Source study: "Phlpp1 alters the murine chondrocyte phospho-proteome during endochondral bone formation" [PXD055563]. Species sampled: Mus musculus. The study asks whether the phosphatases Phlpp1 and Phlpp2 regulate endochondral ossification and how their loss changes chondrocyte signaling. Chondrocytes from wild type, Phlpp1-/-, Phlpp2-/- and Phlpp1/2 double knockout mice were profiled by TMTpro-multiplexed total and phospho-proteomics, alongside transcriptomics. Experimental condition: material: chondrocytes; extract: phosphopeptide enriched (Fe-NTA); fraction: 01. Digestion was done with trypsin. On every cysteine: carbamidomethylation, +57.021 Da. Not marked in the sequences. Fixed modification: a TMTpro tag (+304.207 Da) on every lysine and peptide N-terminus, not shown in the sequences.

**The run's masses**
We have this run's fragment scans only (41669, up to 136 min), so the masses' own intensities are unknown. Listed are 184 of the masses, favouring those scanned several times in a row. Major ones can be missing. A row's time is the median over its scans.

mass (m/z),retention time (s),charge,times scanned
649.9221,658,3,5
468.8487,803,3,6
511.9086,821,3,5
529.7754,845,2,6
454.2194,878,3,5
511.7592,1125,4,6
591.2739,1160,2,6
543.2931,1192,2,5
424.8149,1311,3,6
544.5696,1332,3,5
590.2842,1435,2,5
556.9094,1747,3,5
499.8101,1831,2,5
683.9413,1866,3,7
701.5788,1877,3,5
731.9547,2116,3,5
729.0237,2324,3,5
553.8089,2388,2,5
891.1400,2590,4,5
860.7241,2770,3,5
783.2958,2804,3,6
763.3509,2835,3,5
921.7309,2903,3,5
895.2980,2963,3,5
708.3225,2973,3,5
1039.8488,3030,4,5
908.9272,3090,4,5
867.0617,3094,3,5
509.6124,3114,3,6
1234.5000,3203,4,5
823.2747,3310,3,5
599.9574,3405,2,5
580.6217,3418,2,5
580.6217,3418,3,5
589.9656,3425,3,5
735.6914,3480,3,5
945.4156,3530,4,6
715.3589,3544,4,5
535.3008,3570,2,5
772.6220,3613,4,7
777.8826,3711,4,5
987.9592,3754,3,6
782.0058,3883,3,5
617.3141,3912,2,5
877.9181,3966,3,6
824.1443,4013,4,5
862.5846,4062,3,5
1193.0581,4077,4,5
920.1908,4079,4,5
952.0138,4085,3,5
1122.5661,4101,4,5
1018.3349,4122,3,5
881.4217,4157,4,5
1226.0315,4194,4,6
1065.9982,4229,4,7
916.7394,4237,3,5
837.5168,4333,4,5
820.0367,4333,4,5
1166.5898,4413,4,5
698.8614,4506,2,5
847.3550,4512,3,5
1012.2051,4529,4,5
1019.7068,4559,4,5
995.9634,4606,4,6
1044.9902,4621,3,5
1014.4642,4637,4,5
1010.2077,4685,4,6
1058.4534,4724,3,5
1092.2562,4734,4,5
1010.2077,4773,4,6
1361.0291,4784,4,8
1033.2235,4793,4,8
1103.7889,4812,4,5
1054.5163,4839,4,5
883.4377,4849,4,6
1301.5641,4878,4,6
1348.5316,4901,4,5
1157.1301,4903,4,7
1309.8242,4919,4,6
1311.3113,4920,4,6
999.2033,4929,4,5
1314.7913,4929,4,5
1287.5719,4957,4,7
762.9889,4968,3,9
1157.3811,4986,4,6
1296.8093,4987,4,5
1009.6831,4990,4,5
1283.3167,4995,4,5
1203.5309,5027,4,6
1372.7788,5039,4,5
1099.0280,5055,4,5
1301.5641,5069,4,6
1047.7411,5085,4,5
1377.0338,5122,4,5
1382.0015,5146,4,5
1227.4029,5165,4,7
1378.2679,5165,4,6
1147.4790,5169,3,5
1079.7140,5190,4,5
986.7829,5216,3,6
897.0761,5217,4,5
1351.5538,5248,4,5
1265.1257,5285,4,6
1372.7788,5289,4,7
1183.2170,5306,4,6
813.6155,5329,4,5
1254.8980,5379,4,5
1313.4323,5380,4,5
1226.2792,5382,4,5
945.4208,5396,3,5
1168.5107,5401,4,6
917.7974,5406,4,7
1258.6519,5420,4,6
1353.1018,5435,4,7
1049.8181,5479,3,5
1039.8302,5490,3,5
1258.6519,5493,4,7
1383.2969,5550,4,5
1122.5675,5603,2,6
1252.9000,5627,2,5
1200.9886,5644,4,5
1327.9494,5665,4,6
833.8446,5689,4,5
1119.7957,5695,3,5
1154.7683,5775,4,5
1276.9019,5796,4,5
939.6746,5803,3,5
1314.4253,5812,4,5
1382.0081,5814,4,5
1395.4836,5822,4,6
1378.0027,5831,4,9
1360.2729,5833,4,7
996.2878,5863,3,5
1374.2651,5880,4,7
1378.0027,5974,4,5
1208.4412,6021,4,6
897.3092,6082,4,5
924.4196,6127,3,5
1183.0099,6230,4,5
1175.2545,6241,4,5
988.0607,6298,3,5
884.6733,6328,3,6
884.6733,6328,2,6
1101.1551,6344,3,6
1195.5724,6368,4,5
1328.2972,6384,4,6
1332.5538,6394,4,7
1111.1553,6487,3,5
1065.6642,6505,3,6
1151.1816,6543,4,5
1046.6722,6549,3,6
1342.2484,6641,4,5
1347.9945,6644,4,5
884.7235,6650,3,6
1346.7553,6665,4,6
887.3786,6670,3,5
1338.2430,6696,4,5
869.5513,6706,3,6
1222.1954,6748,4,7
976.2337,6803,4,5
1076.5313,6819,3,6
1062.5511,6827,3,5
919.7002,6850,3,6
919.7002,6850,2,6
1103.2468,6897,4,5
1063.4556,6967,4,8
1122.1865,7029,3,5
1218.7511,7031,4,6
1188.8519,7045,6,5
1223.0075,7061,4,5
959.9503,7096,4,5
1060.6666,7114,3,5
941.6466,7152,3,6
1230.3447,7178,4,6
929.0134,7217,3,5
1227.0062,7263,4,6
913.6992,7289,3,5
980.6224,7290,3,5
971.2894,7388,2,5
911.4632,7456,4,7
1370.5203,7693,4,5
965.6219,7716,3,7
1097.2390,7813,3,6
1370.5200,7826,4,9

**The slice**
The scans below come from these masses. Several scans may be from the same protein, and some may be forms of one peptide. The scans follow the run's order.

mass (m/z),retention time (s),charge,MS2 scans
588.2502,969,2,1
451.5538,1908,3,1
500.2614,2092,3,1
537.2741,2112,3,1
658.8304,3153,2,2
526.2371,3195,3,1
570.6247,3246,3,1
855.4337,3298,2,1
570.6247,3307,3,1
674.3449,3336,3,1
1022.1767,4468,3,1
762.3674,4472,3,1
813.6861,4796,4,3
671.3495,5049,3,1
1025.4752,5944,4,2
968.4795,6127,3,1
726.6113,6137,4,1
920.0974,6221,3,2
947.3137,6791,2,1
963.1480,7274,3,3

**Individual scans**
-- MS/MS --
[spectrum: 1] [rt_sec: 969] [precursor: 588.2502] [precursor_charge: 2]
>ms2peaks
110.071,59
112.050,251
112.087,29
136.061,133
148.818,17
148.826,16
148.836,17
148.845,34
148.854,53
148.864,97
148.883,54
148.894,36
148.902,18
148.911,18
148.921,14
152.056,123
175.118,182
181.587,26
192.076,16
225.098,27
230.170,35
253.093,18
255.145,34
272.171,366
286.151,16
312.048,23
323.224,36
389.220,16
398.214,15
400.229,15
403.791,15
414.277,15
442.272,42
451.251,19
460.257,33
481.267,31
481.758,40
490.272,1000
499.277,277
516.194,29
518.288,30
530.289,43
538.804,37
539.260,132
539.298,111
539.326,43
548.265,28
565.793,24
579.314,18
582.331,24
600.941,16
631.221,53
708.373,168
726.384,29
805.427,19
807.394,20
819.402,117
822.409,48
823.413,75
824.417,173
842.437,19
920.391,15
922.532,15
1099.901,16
Proposed peptides:
1) HAS[Phospho]GS[Phospho]PR: medium, 70%
2) anything else: very low, 30%
Annotation:
* 175.118 = y1
* 272.171 = y2
* 442.272 = b1
* 255.145 = y2-NH3
* 398.214 = y4-H3PO4
* 582.331 = b3-H3PO4
* 414.277 = a1
* 539.260 = precursor-H3PO4 2+
* 110.071 = Imm-H
* 112.087 = Imm-R-NH3

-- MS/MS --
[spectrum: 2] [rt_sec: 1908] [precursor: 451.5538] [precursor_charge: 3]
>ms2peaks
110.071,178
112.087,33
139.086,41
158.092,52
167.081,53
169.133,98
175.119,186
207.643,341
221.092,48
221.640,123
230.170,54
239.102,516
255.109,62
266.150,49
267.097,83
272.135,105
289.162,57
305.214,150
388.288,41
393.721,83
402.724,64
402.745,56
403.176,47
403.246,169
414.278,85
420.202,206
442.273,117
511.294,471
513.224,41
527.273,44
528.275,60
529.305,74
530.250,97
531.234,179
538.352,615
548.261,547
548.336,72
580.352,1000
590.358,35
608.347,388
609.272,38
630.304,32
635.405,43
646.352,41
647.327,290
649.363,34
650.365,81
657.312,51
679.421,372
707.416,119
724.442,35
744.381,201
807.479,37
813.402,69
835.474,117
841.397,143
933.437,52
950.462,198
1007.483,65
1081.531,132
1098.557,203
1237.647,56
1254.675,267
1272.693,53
Proposed peptides:
1) HS[Phospho]PVQMNR: high, 99%
Annotation:
* 175.119 = y1
* 289.162 = y2
* 420.202 = y3
* 548.261 = y4
* 647.327 = y5
* 744.381 = y6
* 442.273 = b1
* 221.640 = b1 2+
* 609.272 = b2
* 158.092 = y1-NH3
* 272.135 = y2-NH3
* 403.176 = y3-NH3
* 530.250 = y4-H2O
* 531.234 = y4-NH3
* 630.304 = y5-NH3
* 813.402 = y7-H3PO4
* 511.294 = b2-H3PO4
* 608.347 = b3-H3PO4
* 707.416 = b4-H3PO4
* 835.474 = b5-H3PO4
* 414.278 = a1
* 110.071 = Imm-H
* 112.087 = Imm-R-NH3
* 305.214 = tag ion

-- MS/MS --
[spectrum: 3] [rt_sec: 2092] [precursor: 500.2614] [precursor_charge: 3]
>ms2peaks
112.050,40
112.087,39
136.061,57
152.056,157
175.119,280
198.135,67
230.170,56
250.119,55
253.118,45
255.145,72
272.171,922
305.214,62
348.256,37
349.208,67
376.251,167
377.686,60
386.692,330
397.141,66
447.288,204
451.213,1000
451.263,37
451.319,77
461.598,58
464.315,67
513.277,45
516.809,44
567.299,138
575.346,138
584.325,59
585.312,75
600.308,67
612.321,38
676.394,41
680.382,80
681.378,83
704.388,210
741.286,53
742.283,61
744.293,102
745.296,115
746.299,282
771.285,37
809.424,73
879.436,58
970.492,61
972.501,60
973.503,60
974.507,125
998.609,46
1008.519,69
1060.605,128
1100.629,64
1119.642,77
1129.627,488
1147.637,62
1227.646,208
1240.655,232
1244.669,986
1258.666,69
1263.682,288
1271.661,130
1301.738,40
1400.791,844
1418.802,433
Proposed peptides:
1) AAQEISRS[Phospho]PR: fairly high, 95%
Annotation:
* 175.119 = y1
* 272.171 = y2
* 376.251 = b1
* 447.288 = b2
* 575.346 = b3
* 704.388 = b4
* 1060.605 = b7
* 255.145 = y2-NH3
* 584.325 = y5-H3PO4
* 349.208 = y6-H3PO4 2+
* 513.277 = y9-H3PO4 2+
* 1129.627 = b8-H3PO4
* 348.256 = a1
* 676.394 = a4
* 112.087 = Imm-R-NH3
* 305.214 = tag ion

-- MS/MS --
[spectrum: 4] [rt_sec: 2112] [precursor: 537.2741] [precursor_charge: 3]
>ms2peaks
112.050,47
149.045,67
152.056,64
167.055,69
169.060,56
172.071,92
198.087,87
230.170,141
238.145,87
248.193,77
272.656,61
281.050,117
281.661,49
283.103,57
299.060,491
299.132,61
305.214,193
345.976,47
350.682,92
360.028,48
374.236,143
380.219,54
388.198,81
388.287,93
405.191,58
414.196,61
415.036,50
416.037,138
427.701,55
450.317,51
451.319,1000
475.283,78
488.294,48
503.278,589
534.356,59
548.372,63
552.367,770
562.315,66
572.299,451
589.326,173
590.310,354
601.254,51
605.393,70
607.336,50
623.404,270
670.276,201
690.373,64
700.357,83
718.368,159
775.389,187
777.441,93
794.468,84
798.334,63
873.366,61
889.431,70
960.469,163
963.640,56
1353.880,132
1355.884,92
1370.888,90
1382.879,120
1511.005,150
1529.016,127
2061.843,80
Proposed peptides:
1) S[Phospho]ESQGNATK: high, 99%
Annotation:
* 451.319 = y1
* 552.367 = y2
* 623.404 = y3
* 794.468 = y5
* 601.254 = b2
* 873.366 = b5
* 534.356 = y2-H2O
* 605.393 = y3-H2O
* 777.441 = y5-NH3
* 503.278 = b2-H3PO4
* 590.310 = b3-H3PO4
* 670.276 = b3-H2O
* 718.368 = b4-H3PO4
* 798.334 = b4-H2O
* 775.389 = b5-H3PO4
* 889.431 = b6-H3PO4
* 960.469 = b7-H3PO4
* 172.071 = GN internal
* 305.214 = tag ion

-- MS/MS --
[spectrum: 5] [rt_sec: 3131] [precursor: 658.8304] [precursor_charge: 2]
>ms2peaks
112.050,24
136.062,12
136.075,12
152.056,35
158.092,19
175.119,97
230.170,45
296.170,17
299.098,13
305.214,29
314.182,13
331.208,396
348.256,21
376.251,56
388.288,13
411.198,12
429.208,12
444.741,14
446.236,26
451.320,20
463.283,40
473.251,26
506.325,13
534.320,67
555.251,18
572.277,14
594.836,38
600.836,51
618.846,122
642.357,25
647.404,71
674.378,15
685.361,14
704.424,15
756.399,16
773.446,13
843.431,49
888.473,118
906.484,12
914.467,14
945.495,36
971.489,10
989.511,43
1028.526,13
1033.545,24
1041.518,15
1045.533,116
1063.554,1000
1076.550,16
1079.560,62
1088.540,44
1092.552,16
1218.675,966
Proposed peptides:
1) ASALGS[Phospho]DGVR: high, 99%
Annotation:
* 175.119 = y1
* 331.208 = y3
* 446.236 = y4
* 376.251 = b1
* 463.283 = b2
* 534.320 = b3
* 647.404 = b4
* 704.424 = b5
* 158.092 = y1-NH3
* 314.182 = y3-NH3
* 429.208 = y4-NH3
* 572.277 = y6-H3PO4
* 685.361 = y7-H3PO4
* 756.399 = y8-H3PO4
* 843.431 = y9-H3PO4
* 773.446 = b6-H3PO4
* 888.473 = b7-H3PO4
* 945.495 = b8-H3PO4
* 348.256 = a1
* 506.325 = a3
* 305.214 = tag ion

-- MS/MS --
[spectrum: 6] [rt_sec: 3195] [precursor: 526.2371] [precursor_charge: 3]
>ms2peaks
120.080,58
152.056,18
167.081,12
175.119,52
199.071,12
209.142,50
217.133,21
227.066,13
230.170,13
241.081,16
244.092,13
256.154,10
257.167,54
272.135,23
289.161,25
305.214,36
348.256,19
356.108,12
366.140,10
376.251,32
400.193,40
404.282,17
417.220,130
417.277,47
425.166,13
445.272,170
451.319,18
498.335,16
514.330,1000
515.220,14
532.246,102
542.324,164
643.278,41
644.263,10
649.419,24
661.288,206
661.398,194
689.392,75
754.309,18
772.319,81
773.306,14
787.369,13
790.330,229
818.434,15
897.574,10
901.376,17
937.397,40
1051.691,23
Proposed peptides:
1) AS[Phospho]PFEEDQNR: high, 99%
Annotation:
* 175.119 = y1
* 289.161 = y2
* 417.220 = y3
* 532.246 = y4
* 661.288 = y5
* 790.330 = y6
* 937.397 = y7
* 376.251 = b1
* 787.369 = b4
* 272.135 = y2-NH3
* 400.193 = y3-NH3
* 515.220 = y4-NH3
* 643.278 = y5-H2O
* 644.263 = y5-NH3
* 772.319 = y6-H2O
* 773.306 = y6-NH3
* 445.272 = b2-H3PO4
* 542.324 = b3-H3PO4
* 689.392 = b4-H3PO4
* 818.434 = b5-H3PO4
* 348.256 = a1
* 244.092 = DQ internal
* 120.080 = Imm-F
* 305.214 = tag ion

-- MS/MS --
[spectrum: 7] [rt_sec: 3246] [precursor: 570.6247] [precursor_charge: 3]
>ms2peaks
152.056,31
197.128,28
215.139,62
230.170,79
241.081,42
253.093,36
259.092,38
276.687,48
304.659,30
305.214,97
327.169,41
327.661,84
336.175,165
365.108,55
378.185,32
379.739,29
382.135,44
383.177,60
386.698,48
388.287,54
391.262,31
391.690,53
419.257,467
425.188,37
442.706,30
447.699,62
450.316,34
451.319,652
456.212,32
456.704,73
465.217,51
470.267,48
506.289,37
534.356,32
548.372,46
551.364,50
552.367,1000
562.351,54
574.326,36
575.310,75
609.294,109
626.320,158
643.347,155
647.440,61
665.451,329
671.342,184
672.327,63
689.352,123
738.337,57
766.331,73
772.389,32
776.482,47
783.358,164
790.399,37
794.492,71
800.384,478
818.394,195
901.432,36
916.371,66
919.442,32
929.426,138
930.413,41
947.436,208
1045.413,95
Proposed peptides:
1) NSS[Phospho]NEELTK: fairly high, 95%
Annotation:
* 451.319 = y1
* 552.367 = y2
* 276.687 = y2 2+
* 665.451 = y3
* 794.492 = y4
* 419.257 = b1
* 506.289 = b2
* 916.371 = b5
* 1045.413 = b6
* 534.356 = y2-H2O
* 647.440 = y3-H2O
* 776.482 = y4-H2O
* 575.310 = b3-H3PO4
* 689.352 = b4-H3PO4
* 818.394 = b5-H3PO4
* 947.436 = b6-H3PO4
* 391.262 = a1
* 197.128 = LT-H2O internal
* 215.139 = LT internal
* 241.081 = EE-H2O internal
* 259.092 = EE internal
* 305.214 = tag ion

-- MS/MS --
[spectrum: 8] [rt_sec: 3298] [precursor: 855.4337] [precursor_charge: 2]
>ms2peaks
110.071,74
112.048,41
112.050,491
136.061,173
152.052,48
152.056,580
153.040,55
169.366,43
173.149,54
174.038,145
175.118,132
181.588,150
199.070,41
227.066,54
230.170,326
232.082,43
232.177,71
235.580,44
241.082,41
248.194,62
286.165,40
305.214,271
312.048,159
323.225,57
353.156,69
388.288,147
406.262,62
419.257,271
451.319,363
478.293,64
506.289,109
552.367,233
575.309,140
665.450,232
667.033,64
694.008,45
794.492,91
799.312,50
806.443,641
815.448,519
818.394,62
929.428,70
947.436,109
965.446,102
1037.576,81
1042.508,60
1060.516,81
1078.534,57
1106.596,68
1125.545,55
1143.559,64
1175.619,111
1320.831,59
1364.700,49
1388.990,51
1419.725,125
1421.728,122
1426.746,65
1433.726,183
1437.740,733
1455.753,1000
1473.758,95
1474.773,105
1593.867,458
Same neutral mass as scan 7, at another charge. Recurring here: that scan's b1, b2, y1, y2, y3 and y4.
Proposed peptides:
1) NSS[Phospho]NEELTK: high, 98%
Annotation:
* 451.319 = y1
* 552.367 = y2
* 665.450 = y3
* 794.492 = y4
* 1037.576 = y6
* 419.257 = b1
* 506.289 = b2
* 1106.596 = y7-H3PO4
* 575.309 = b3-H3PO4
* 818.394 = b5-H3PO4
* 947.436 = b6-H3PO4
* 1060.516 = b7-H3PO4
* 478.293 = a2
* 806.443 = precursor-H3PO4 2+
* 305.214 = tag ion

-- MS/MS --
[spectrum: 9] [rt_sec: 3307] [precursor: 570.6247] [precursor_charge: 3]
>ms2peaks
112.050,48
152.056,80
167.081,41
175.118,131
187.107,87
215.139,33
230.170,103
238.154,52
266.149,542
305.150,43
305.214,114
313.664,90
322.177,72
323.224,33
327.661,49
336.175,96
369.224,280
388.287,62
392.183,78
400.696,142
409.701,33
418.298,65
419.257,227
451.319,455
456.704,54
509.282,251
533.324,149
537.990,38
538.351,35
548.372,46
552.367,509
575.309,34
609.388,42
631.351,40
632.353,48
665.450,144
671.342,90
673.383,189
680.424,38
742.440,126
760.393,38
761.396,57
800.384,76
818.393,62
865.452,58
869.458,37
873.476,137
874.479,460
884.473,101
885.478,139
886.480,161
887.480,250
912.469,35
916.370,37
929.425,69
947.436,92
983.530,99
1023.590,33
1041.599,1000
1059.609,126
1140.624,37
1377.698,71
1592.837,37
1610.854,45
Same precursor as scan 7. A modification may sit on another residue here, which would move the fragments between the two sites. Recurring here: that scan's b1, b5, y1, y2 and y3.
Proposed peptides:
1) NS[Phospho]SNEELTK: low, 60%
2) NSS[Phospho]NEELTK: very low, 35%
Same sequence; the site is what is uncertain.
Annotation for the first candidate:
* 451.319 = y1
* 552.367 = y2
* 665.450 = y3
* 419.257 = b1
* 916.370 = b5
* 575.309 = b3-H3PO4
* 818.393 = b5-H3PO4
* 947.436 = b6-H3PO4
* 305.214 = tag ion

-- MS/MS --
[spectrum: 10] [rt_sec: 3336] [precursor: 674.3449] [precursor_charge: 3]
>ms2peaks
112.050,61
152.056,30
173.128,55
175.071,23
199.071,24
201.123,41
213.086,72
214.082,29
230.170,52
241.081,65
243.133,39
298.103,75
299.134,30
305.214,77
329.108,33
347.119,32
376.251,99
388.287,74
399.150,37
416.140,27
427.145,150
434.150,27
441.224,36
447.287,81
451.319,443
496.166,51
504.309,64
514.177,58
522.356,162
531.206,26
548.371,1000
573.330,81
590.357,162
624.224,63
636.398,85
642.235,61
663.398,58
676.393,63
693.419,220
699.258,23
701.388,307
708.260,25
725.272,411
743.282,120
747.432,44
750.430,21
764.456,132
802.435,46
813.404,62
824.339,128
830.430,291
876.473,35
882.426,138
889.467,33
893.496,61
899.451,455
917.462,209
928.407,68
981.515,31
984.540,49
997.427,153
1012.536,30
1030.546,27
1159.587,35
Proposed peptides:
1) AAGS[Phospho]QESLEAGNAK: high, 99%
Annotation:
* 451.319 = y1
* 522.356 = y2
* 636.398 = y3
* 693.419 = y4
* 764.456 = y5
* 893.496 = y6
* 376.251 = b1
* 447.287 = b2
* 504.309 = b3
* 928.407 = b6
* 676.393 = y4-NH3
* 747.432 = y5-NH3
* 876.473 = y6-NH3
* 573.330 = b4-H3PO4
* 701.388 = b5-H3PO4
* 830.430 = b6-H3PO4
* 917.462 = b7-H3PO4
* 997.427 = b7-H2O
* 1030.546 = b8-H3PO4
* 1159.587 = b9-H3PO4
* 305.214 = tag ion

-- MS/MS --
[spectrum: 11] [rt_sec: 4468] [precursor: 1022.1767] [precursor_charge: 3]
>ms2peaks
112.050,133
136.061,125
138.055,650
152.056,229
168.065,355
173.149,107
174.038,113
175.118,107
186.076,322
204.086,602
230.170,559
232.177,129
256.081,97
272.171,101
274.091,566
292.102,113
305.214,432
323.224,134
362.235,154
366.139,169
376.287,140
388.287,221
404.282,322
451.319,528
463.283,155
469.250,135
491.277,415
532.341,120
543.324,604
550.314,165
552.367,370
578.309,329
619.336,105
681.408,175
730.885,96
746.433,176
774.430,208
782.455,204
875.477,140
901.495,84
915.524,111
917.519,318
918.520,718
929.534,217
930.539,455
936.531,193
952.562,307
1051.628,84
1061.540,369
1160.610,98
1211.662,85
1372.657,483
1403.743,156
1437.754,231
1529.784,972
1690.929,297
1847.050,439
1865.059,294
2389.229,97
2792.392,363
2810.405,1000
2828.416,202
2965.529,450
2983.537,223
Proposed peptides:
1) GESPVTADVSRGS[Phospho]PECVGLTETK: high, 98%
Annotation:
* 451.319 = y1
* 552.367 = y2
* 681.408 = y3
* 782.455 = y4
* 952.562 = y6
* 1051.628 = y7
* 1211.662 = y8
* 1437.754 = y10
* 362.235 = b1
* 491.277 = b2
* 578.309 = b3
* 774.430 = b5
* 875.477 = b6
* 1061.540 = b8
* 1160.610 = b9
* 1403.743 = b11
* 730.885 = b12 2+
* 2389.229 = y20-H3PO4
* 1529.784 = b13-H3PO4
* 463.283 = a2
* 550.314 = a3
* 746.433 = a5
* 305.214 = tag ion

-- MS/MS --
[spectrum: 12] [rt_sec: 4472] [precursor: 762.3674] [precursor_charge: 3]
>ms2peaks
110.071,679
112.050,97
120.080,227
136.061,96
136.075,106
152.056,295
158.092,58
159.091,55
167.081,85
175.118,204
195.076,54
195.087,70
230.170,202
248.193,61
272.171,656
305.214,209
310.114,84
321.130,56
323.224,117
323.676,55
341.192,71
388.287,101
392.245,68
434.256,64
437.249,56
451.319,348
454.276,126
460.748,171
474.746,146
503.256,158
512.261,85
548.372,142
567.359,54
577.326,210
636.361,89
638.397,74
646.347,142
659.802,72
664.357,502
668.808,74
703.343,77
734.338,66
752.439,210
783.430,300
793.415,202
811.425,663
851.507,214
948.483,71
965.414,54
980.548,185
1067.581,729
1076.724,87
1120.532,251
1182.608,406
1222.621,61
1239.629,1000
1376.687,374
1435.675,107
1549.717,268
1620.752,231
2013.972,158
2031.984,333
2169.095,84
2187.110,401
Proposed peptides:
1) SGQSFHGNSEVNAILS[Phospho]PR at M+1: low, 45%
2) SGQSFHGN[Deamidated]S[Phospho]EVNAILSPR: low, 40%
3) anything else: very low, 15%
Annotation for the first candidate:
* 175.118 = y1
* 272.171 = y2
* 1620.752 = y14
* 392.245 = b1
* 577.326 = b3
* 664.357 = b4
* 811.425 = b5
* 948.483 = b6
* 474.746 = b6 2+
* 503.256 = b7 2+
* 158.092 = y1-NH3
* 341.192 = y3-H3PO4
* 454.276 = y4-H3PO4
* 567.359 = y5-H3PO4
* 638.397 = y6-H3PO4
* 752.439 = y7-H3PO4
* 851.507 = y8-H3PO4
* 980.548 = y9-H3PO4
* 1067.581 = y10-H3PO4
* 646.347 = b4-H2O
* 793.415 = b5-H2O
* 659.802 = b10-NH3 2+
* 636.361 = a4
* 783.430 = a5
* 195.087 = HG internal
* 110.071 = Imm-H
* 120.080 = Imm-F
* 305.214 = tag ion

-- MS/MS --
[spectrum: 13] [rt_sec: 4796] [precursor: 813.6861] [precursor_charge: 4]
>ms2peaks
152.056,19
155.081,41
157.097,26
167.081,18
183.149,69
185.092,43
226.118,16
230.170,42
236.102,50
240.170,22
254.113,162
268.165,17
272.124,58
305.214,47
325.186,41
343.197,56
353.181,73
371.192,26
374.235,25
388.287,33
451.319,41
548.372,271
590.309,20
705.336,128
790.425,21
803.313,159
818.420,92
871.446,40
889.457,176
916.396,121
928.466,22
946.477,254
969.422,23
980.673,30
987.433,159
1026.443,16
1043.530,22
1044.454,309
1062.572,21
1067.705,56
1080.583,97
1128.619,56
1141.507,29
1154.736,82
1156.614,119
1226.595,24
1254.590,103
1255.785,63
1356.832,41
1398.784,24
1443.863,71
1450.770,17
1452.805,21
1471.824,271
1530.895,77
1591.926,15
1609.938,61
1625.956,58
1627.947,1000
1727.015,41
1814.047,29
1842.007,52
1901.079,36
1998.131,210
Proposed peptides:
1) S[Phospho]SEDLAGPLPSSVPSSTTSSKPK: medium, 80%
2) SS[Phospho]EDLAGPLPSSVPSSTTSSKPK: very low, 20%
Same sequence; the site is what is uncertain.
Annotation for the first candidate:
* 451.319 = y1
* 548.372 = y2
* 980.673 = y3
* 1067.705 = y4
* 1154.736 = y5
* 1255.785 = y6
* 1356.832 = y7
* 1443.863 = y8
* 1530.895 = y9
* 1627.947 = y10
* 1727.015 = y11
* 1814.047 = y12
* 1901.079 = y13
* 1998.131 = y14
* 803.313 = b4
* 916.396 = b5
* 987.433 = b6
* 1044.454 = b7
* 1141.507 = b8
* 1254.590 = b9
* 1609.938 = y10-H2O
* 590.309 = b3-H3PO4
* 705.336 = b4-H3PO4
* 818.420 = b5-H3PO4
* 889.457 = b6-H3PO4
* 969.422 = b6-H2O
* 946.477 = b7-H3PO4
* 1026.443 = b7-H2O
* 1043.530 = b8-H3PO4
* 1156.614 = b9-H3PO4
* 1226.595 = a9
* 155.081 = GP internal
* 157.097 = PS-CO internal
* 167.081 = PS-H2O internal
* 185.092 = PS internal
* 226.118 = AGP internal
* 254.113 = PSS-H2O internal
* 268.165 = GPL internal
* 272.124 = PSS internal
* 371.192 = PSSV internal
* 305.214 = tag ion

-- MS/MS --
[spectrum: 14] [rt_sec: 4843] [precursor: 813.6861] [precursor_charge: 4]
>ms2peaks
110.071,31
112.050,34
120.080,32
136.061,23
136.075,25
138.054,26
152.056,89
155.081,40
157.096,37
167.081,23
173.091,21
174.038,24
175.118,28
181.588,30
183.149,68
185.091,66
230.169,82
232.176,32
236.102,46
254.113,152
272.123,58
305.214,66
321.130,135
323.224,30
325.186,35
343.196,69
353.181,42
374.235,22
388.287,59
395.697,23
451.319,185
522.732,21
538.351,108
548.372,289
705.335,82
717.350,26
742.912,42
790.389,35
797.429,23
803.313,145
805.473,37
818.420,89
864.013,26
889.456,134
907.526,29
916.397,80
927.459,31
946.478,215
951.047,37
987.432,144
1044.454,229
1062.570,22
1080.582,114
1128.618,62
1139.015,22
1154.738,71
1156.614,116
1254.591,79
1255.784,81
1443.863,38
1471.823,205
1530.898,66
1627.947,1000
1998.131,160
Proposed peptides:
1) S[Phospho]SEDLAGPLPSSVPSSTTSSKPK: medium, 70%
2) SS[Phospho]EDLAGPLPSSVPSSTTSSKPK: very low, 25%
Same sequence; the site is what is uncertain.
Annotation for the first candidate:
* 451.319 = y1
* 548.372 = y2
* 1154.738 = y5
* 1255.784 = y6
* 1443.863 = y8
* 1530.898 = y9
* 1627.947 = y10
* 864.013 = y11 2+
* 907.526 = y12 2+
* 951.047 = y13 2+
* 1998.131 = y14
* 803.313 = b4
* 916.397 = b5
* 987.432 = b6
* 1044.454 = b7
* 1254.591 = b9
* 805.473 = y10-H2O 2+
* 705.335 = b4-H3PO4
* 818.420 = b5-H3PO4
* 889.456 = b6-H3PO4
* 946.478 = b7-H3PO4
* 1156.614 = b9-H3PO4
* 155.081 = GP internal
* 157.096 = PS-CO internal
* 167.081 = PS-H2O internal
* 185.091 = PS internal
* 254.113 = PSS-H2O internal
* 272.123 = PSS internal
* 305.214 = tag ion

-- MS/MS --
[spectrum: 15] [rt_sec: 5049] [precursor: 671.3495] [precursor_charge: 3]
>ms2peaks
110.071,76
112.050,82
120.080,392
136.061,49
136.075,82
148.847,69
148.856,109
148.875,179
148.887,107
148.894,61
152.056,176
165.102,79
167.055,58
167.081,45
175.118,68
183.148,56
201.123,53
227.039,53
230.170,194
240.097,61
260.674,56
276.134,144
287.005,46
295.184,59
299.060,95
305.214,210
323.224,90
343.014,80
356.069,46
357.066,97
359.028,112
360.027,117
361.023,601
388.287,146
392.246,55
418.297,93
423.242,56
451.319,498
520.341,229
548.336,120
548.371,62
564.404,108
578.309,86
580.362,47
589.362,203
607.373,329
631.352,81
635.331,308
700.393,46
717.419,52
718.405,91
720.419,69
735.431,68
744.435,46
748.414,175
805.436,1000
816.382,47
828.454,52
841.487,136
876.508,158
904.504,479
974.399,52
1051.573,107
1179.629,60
Proposed peptides:
1) SGEGLGVFQQSS[Phospho]K: high, 98%
Annotation:
* 451.319 = y1
* 392.246 = b1
* 578.309 = b3
* 635.331 = b4
* 748.414 = b5
* 805.436 = b6
* 904.504 = b7
* 1051.573 = b8
* 1179.629 = b9
* 520.341 = y2-H3PO4
* 260.674 = y2-H3PO4 2+
* 607.373 = y3-H3PO4
* 735.431 = y4-H3PO4
* 816.382 = y4-NH3
* 720.419 = a5
* 876.508 = a7
* 276.134 = FQ internal
* 120.080 = Imm-F
* 305.214 = tag ion

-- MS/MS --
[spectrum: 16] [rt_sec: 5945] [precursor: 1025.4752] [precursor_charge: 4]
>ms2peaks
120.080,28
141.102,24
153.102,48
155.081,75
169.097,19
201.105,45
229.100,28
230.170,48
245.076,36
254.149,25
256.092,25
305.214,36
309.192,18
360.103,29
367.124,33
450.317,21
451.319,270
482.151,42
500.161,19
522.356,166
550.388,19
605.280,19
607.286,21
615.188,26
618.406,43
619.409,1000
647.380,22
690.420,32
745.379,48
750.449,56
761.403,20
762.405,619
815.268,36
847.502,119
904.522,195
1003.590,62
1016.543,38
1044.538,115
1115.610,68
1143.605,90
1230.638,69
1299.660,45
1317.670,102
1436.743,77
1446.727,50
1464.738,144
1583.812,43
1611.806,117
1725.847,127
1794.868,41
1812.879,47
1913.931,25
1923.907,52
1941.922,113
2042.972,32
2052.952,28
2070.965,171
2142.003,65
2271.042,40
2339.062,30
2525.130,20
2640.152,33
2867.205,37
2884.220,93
Proposed peptides:
1) GREDPGQVSSFFNSEEAES[Phospho]GEDEDIVGPMPAK: high, 99%
Annotation:
* 451.319 = y1
* 522.356 = y2
* 619.409 = y3
* 750.449 = y4
* 847.502 = y5
* 904.522 = y6
* 1003.590 = y7
* 647.380 = b3
* 762.405 = b4
* 1044.538 = b7
* 1143.605 = b8
* 1230.638 = b9
* 1317.670 = b10
* 1464.738 = b11
* 1611.806 = b12
* 1725.847 = b13
* 1812.879 = b14
* 1941.922 = b15
* 2070.965 = b16
* 2142.003 = b17
* 2271.042 = b18
* 745.379 = b4-NH3
* 1299.660 = b10-H2O
* 1446.727 = b11-H2O
* 1794.868 = b14-H2O
* 1923.907 = b15-H2O
* 2052.952 = b16-H2O
* 1016.543 = a7
* 1115.610 = a8
* 1436.743 = a11
* 1583.812 = a12
* 1913.931 = a15
* 2042.972 = a16
* 141.102 = PA-CO internal
* 155.081 = PG internal
* 169.097 = PA internal
* 201.105 = PM-CO internal
* 229.100 = PM internal
* 245.076 = ED internal
* 254.149 = VGP internal
* 360.103 = DED internal
* 120.080 = Imm-F
* 305.214 = tag ion

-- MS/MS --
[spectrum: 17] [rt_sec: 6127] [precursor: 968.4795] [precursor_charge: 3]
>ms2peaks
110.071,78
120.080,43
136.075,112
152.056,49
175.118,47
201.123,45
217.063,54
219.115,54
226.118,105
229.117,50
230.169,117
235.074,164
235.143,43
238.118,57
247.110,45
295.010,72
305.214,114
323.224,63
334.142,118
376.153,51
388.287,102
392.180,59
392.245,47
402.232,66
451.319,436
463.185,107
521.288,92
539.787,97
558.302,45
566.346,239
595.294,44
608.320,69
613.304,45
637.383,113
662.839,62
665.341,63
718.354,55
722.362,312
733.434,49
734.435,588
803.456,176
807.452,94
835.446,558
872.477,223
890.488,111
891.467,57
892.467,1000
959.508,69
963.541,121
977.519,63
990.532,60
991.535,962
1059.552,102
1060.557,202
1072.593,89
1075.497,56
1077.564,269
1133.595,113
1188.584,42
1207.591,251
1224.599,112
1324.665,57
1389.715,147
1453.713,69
Proposed peptides:
1) SESGGLGVSM[Oxidation]VEYVLSSS[Phospho]PADK: high, 98%
Annotation:
* 451.319 = y1
* 566.346 = y2
* 637.383 = y3
* 734.435 = y4
* 1075.497 = y7
* 1188.584 = y8
* 392.245 = b1
* 521.288 = b2
* 608.320 = b3
* 665.341 = b4
* 722.362 = b5
* 835.446 = b6
* 892.467 = b7
* 991.535 = b8
* 1324.665 = b11
* 1453.713 = b12
* 803.456 = y5-H3PO4
* 402.232 = y5-H3PO4 2+
* 890.488 = y6-H3PO4
* 977.519 = y7-H3PO4
* 1060.557 = b9-H2O
* 1207.591 = b10-H2O
* 1389.715 = b12-CH4SO
* 807.452 = a6
* 963.541 = a8
* 201.123 = LS internal
* 217.063 = SM[Oxidation]-H2O internal
* 219.115 = M[Oxidation]V-CO internal
* 229.117 = VE internal
* 235.074 = SM[Oxidation] internal
* 247.110 = M[Oxidation]V internal
* 334.142 = VSM[Oxidation] internal
* 376.153 = M[Oxidation]VE internal
* 392.180 = VEY internal
* 463.185 = SM[Oxidation]VE internal
* 136.075 = Imm-Y
* 305.214 = tag ion

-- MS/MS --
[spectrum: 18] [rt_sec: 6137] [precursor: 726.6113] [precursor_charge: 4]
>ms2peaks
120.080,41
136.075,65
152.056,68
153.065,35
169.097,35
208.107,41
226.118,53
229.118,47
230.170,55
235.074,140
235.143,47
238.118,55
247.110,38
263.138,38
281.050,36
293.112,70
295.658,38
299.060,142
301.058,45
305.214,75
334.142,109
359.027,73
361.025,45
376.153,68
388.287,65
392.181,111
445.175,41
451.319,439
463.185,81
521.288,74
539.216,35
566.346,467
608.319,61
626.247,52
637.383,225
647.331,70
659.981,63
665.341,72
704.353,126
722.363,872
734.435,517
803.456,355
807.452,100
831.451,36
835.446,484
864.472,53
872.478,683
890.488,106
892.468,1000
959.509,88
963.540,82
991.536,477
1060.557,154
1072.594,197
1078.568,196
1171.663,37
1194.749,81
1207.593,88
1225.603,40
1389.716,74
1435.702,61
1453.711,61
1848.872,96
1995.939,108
Same neutral mass as scan 17, at another charge and at about the same time. Recurring here: that scan's b6, b7, b8, b12, y1, y2, y3 and y4.
Proposed peptides:
1) SESGGLGVSM[Oxidation]VEYVLSSS[Phospho]PADK: fairly high, 95%
Annotation:
* 451.319 = y1
* 566.346 = y2
* 637.383 = y3
* 734.435 = y4
* 521.288 = b2
* 608.319 = b3
* 665.341 = b4
* 722.363 = b5
* 835.446 = b6
* 892.468 = b7
* 991.536 = b8
* 1078.568 = b9
* 1225.603 = b10
* 1453.711 = b12
* 803.456 = y5-H3PO4
* 890.488 = y6-H3PO4
* 647.331 = b4-H2O
* 704.353 = b5-H2O
* 1060.557 = b9-H2O
* 1207.593 = b10-H2O
* 1389.716 = b12-CH4SO
* 1435.702 = b12-H2O
* 807.452 = a6
* 864.472 = a7
* 963.540 = a8
* 169.097 = PA internal
* 229.118 = VE internal
* 235.074 = SM[Oxidation] internal
* 235.143 = YV-CO internal
* 247.110 = M[Oxidation]V internal
* 263.138 = YV internal
* 293.112 = EY internal
* 334.142 = VSM[Oxidation] internal
* 376.153 = M[Oxidation]VE internal
* 392.181 = VEY internal
* 463.185 = SM[Oxidation]VE internal
* 539.216 = M[Oxidation]VEY internal
* 136.075 = Imm-Y
* 305.214 = tag ion

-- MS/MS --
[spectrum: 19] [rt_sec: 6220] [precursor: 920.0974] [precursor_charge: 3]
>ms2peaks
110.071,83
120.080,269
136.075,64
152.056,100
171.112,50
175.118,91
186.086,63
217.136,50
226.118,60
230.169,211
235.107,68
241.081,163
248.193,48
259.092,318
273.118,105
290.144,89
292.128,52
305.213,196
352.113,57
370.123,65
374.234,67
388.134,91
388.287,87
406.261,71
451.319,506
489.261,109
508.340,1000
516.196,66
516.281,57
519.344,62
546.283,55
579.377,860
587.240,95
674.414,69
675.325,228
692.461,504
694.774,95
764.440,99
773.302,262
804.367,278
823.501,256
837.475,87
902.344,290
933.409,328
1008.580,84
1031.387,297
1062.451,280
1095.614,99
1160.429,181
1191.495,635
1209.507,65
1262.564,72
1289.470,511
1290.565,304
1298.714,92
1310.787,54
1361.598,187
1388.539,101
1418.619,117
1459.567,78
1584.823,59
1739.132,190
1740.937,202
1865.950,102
Proposed peptides:
1) S[Phospho]DGEEEEEVAGFSGQMLAGK: high, 99%
Annotation:
* 451.319 = y1
* 508.340 = y2
* 579.377 = y3
* 692.461 = y4
* 823.501 = y5
* 1008.580 = y7
* 1095.614 = y8
* 587.240 = b2
* 773.302 = b4
* 902.344 = b5
* 1031.387 = b6
* 1160.429 = b7
* 1289.470 = b8
* 1388.539 = b9
* 1459.567 = b10
* 489.261 = b2-H3PO4
* 546.283 = b3-H3PO4
* 675.325 = b4-H3PO4
* 804.367 = b5-H3PO4
* 933.409 = b6-H3PO4
* 1062.451 = b7-H3PO4
* 1191.495 = b8-H3PO4
* 1290.565 = b9-H3PO4
* 1361.598 = b10-H3PO4
* 1418.619 = b11-H3PO4
* 171.112 = VA internal
* 186.086 = GQ internal
* 235.107 = FS internal
* 241.081 = EE-H2O internal
* 259.092 = EE internal
* 273.118 = SGQ internal
* 292.128 = GFS internal
* 370.123 = EEE-H2O internal
* 388.134 = EEE internal
* 120.080 = Imm-F
* 305.213 = tag ion

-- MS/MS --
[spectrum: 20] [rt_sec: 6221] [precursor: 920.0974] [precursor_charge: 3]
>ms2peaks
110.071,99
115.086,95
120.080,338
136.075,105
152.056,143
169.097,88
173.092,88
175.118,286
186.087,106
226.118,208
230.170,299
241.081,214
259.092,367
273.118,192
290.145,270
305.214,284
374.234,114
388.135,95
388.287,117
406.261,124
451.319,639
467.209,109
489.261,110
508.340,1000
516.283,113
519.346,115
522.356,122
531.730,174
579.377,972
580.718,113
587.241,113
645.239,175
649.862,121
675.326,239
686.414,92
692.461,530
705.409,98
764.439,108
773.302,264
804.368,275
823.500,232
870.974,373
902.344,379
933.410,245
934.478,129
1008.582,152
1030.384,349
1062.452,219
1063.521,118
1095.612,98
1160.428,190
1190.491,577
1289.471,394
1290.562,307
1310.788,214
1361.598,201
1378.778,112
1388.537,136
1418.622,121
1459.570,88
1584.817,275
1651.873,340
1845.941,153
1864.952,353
The same precursor as scan 19 and at about the same time. Recurring here: scan 19's b10, y1, y2, y3, y4, y5, y7 and y8.
Proposed peptides:
1) S[Phospho]DGEEEEEVAGFSGQMLAGK: high, 99%
Annotation:
* 451.319 = y1
* 508.340 = y2
* 579.377 = y3
* 692.461 = y4
* 823.500 = y5
* 1008.582 = y7
* 1095.612 = y8
* 587.241 = b2
* 773.302 = b4
* 902.344 = b5
* 1160.428 = b7
* 1289.471 = b8
* 1388.537 = b9
* 1459.570 = b10
* 489.261 = b2-H3PO4
* 675.326 = b4-H3PO4
* 804.368 = b5-H3PO4
* 933.410 = b6-H3PO4
* 1062.452 = b7-H3PO4
* 1290.562 = b9-H3PO4
* 1361.598 = b10-H3PO4
* 1418.622 = b11-H3PO4
* 186.087 = GQ internal
* 241.081 = EE-H2O internal
* 259.092 = EE internal
* 273.118 = SGQ internal
* 388.135 = EEE internal
* 120.080 = Imm-F
* 305.214 = tag ion

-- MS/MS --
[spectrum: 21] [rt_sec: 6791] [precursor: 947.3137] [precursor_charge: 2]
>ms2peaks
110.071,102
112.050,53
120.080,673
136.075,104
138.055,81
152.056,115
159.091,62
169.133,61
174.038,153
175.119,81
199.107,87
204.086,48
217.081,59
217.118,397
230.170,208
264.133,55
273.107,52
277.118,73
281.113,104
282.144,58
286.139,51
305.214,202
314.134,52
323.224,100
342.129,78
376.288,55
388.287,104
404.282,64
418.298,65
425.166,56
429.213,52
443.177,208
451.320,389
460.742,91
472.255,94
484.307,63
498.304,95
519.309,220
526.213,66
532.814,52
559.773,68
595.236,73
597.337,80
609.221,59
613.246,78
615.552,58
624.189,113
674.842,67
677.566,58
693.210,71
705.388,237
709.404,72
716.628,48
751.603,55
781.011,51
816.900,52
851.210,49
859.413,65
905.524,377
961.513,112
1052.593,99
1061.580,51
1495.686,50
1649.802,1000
Proposed peptides: no reliable match

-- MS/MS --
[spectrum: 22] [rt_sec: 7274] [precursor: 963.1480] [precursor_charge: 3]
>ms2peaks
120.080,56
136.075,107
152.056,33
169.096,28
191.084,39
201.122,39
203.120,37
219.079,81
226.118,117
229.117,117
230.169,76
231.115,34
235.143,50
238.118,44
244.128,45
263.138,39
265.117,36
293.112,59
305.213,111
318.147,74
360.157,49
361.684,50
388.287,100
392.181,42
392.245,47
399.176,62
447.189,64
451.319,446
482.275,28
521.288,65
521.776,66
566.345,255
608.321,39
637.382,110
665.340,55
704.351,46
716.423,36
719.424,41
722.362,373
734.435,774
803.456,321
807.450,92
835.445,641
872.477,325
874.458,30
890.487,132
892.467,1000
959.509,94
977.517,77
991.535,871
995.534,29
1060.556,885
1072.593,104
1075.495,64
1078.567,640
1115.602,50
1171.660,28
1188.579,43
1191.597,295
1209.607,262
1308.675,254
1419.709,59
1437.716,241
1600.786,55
Compared with scan 18, the neutral mass is about 15.99 Da lighter. Recurring here: that scan's b6, b7, b8, b9, y1, y2, y3 and y4. Moved by the same mass: scan 18's b10 to 1209.607, b12 to 1437.716.
Proposed peptides:
1) SESGGLGVSMVEYVLSSS[Phospho]PADK: high, 98%
Annotation:
* 451.319 = y1
* 566.345 = y2
* 637.382 = y3
* 734.435 = y4
* 1075.495 = y7
* 1188.579 = y8
* 392.245 = b1
* 521.288 = b2
* 608.321 = b3
* 665.340 = b4
* 722.362 = b5
* 835.445 = b6
* 892.467 = b7
* 991.535 = b8
* 1078.567 = b9
* 1209.607 = b10
* 1308.675 = b11
* 1437.716 = b12
* 1600.786 = b13
* 716.423 = y4-H2O
* 803.456 = y5-H3PO4
* 890.487 = y6-H3PO4
* 977.517 = y7-H3PO4
* 704.351 = b5-H2O
* 874.458 = b7-H2O
* 1060.556 = b9-H2O
* 1191.597 = b10-H2O
* 1419.709 = b12-H2O
* 807.450 = a6
* 169.096 = PA internal
* 191.084 = SM-CO internal
* 201.122 = LS internal
* 203.120 = MV-CO internal
* 219.079 = SM internal
* 226.118 = GVS-H2O internal
* 229.117 = VE internal
* 231.115 = MV internal
* 235.143 = YV-CO internal
* 244.128 = GVS internal
* 263.138 = YV internal
* 265.117 = EY-CO internal
* 293.112 = EY internal
* 318.147 = VSM internal
* 360.157 = MVE internal
* 392.181 = VEY internal
* 447.189 = SMVE internal
* 136.075 = Imm-Y
* 305.213 = tag ion

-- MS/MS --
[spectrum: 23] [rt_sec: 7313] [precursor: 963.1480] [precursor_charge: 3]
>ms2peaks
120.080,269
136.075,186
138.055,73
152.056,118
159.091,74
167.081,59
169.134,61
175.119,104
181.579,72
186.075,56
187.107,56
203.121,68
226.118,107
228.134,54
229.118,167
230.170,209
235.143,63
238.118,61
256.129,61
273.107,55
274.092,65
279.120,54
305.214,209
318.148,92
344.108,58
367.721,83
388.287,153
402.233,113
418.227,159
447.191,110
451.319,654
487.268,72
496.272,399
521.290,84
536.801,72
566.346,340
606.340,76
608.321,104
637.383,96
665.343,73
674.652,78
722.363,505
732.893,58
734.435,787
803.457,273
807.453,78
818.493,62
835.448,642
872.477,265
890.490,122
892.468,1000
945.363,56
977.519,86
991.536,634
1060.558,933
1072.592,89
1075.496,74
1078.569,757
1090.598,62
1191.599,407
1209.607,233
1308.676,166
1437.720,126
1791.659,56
The same precursor as scan 22. Recurring here: that scan's b10, b11, b12, y1, y2, y3, y4 and y7.
Proposed peptides:
1) SESGGLGVSMVEYVLSSS[Phospho]PADK: high, 98%
Annotation:
* 451.319 = y1
* 566.346 = y2
* 637.383 = y3
* 734.435 = y4
* 367.721 = y4 2+
* 1075.496 = y7
* 521.290 = b2
* 608.321 = b3
* 665.343 = b4
* 722.363 = b5
* 835.448 = b6
* 892.468 = b7
* 991.536 = b8
* 1078.569 = b9
* 1209.607 = b10
* 1308.676 = b11
* 1437.720 = b12
* 803.457 = y5-H3PO4
* 402.233 = y5-H3PO4 2+
* 890.490 = y6-H3PO4
* 977.519 = y7-H3PO4
* 1090.598 = y8-H3PO4
* 1060.558 = b9-H2O
* 1191.599 = b10-H2O
* 807.453 = a6
* 187.107 = VS internal
* 228.134 = GGL internal
* 229.118 = VE internal
* 318.148 = VSM internal
* 447.191 = SMVE internal
* 136.075 = Imm-Y
* 305.214 = tag ion

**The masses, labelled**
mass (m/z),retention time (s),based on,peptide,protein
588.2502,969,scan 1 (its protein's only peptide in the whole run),HAS[Phospho]GS[Phospho]PR (uncertain),"Cables2, if the peptide is right (rests on one peptide)"
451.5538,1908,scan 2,HS[Phospho]PVQMNR,Fcho2
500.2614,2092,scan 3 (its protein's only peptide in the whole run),AAQEISRS[Phospho]PR,Tulp4 (rests on one peptide)
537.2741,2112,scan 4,S[Phospho]ESQGNATK,Pds5a
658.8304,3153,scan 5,ASALGS[Phospho]DGVR,Myo1c
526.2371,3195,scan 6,AS[Phospho]PFEEDQNR,Pum2
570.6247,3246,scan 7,NSS[Phospho]NEELTK,Fcho2
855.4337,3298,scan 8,NSS[Phospho]NEELTK,Fcho2
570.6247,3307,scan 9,NS[Phospho]SNEELTK (site uncertain),Fcho2
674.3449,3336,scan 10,AAGS[Phospho]QESLEAGNAK,Pds5a
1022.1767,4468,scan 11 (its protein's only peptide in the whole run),GESPVTADVSRGS[Phospho]PECVGLTETK,Stim2 (rests on one peptide)
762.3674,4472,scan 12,SGQSFHGNSEVNAILS[Phospho]PR at M+1 (modification uncertain),Pum2
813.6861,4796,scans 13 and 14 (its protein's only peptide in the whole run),S[Phospho]SEDLAGPLPSSVPSSTTSSKPK (site uncertain),Sh2b1 (rests on one peptide)
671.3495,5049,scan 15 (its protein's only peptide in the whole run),SGEGLGVFQQSS[Phospho]K,Slc15a4 (rests on one peptide)
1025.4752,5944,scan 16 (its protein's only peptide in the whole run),GREDPGQVSSFFNSEEAES[Phospho]GEDEDIVGPMPAK,Gpalpp1 (rests on one peptide)
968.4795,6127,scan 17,SESGGLGVSM[Oxidation]VEYVLSSS[Phospho]PADK,Pum2
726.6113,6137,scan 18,SESGGLGVSM[Oxidation]VEYVLSSS[Phospho]PADK,Pum2
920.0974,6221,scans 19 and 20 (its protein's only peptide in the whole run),S[Phospho]DGEEEEEVAGFSGQMLAGK,Pprc1 (rests on one peptide)
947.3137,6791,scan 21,no label,-
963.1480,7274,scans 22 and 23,SESGGLGVSMVEYVLSSS[Phospho]PADK,Pum2

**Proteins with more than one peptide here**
- Scans 2, 7, 8 and 9: 2 peptides of F-BAR domain only protein 2 (Fcho2, Q3UQN2). These scans cover residues 393-409 of its 809 residues.
- Scans 4 and 10: 2 peptides of Sister chromatid cohesion protein PDS5 homolog A (Pds5a, Q6A026). These scans cover residues 1274-1282 and 1297-1310 of its 1332 residues.
- Scans 6, 12, 17, 18, 22 and 23: 3 peptides of Pumilio homolog 2 (Pum2, Q80U58). These scans cover residues 67-106 and 135-144 of its 1066 residues.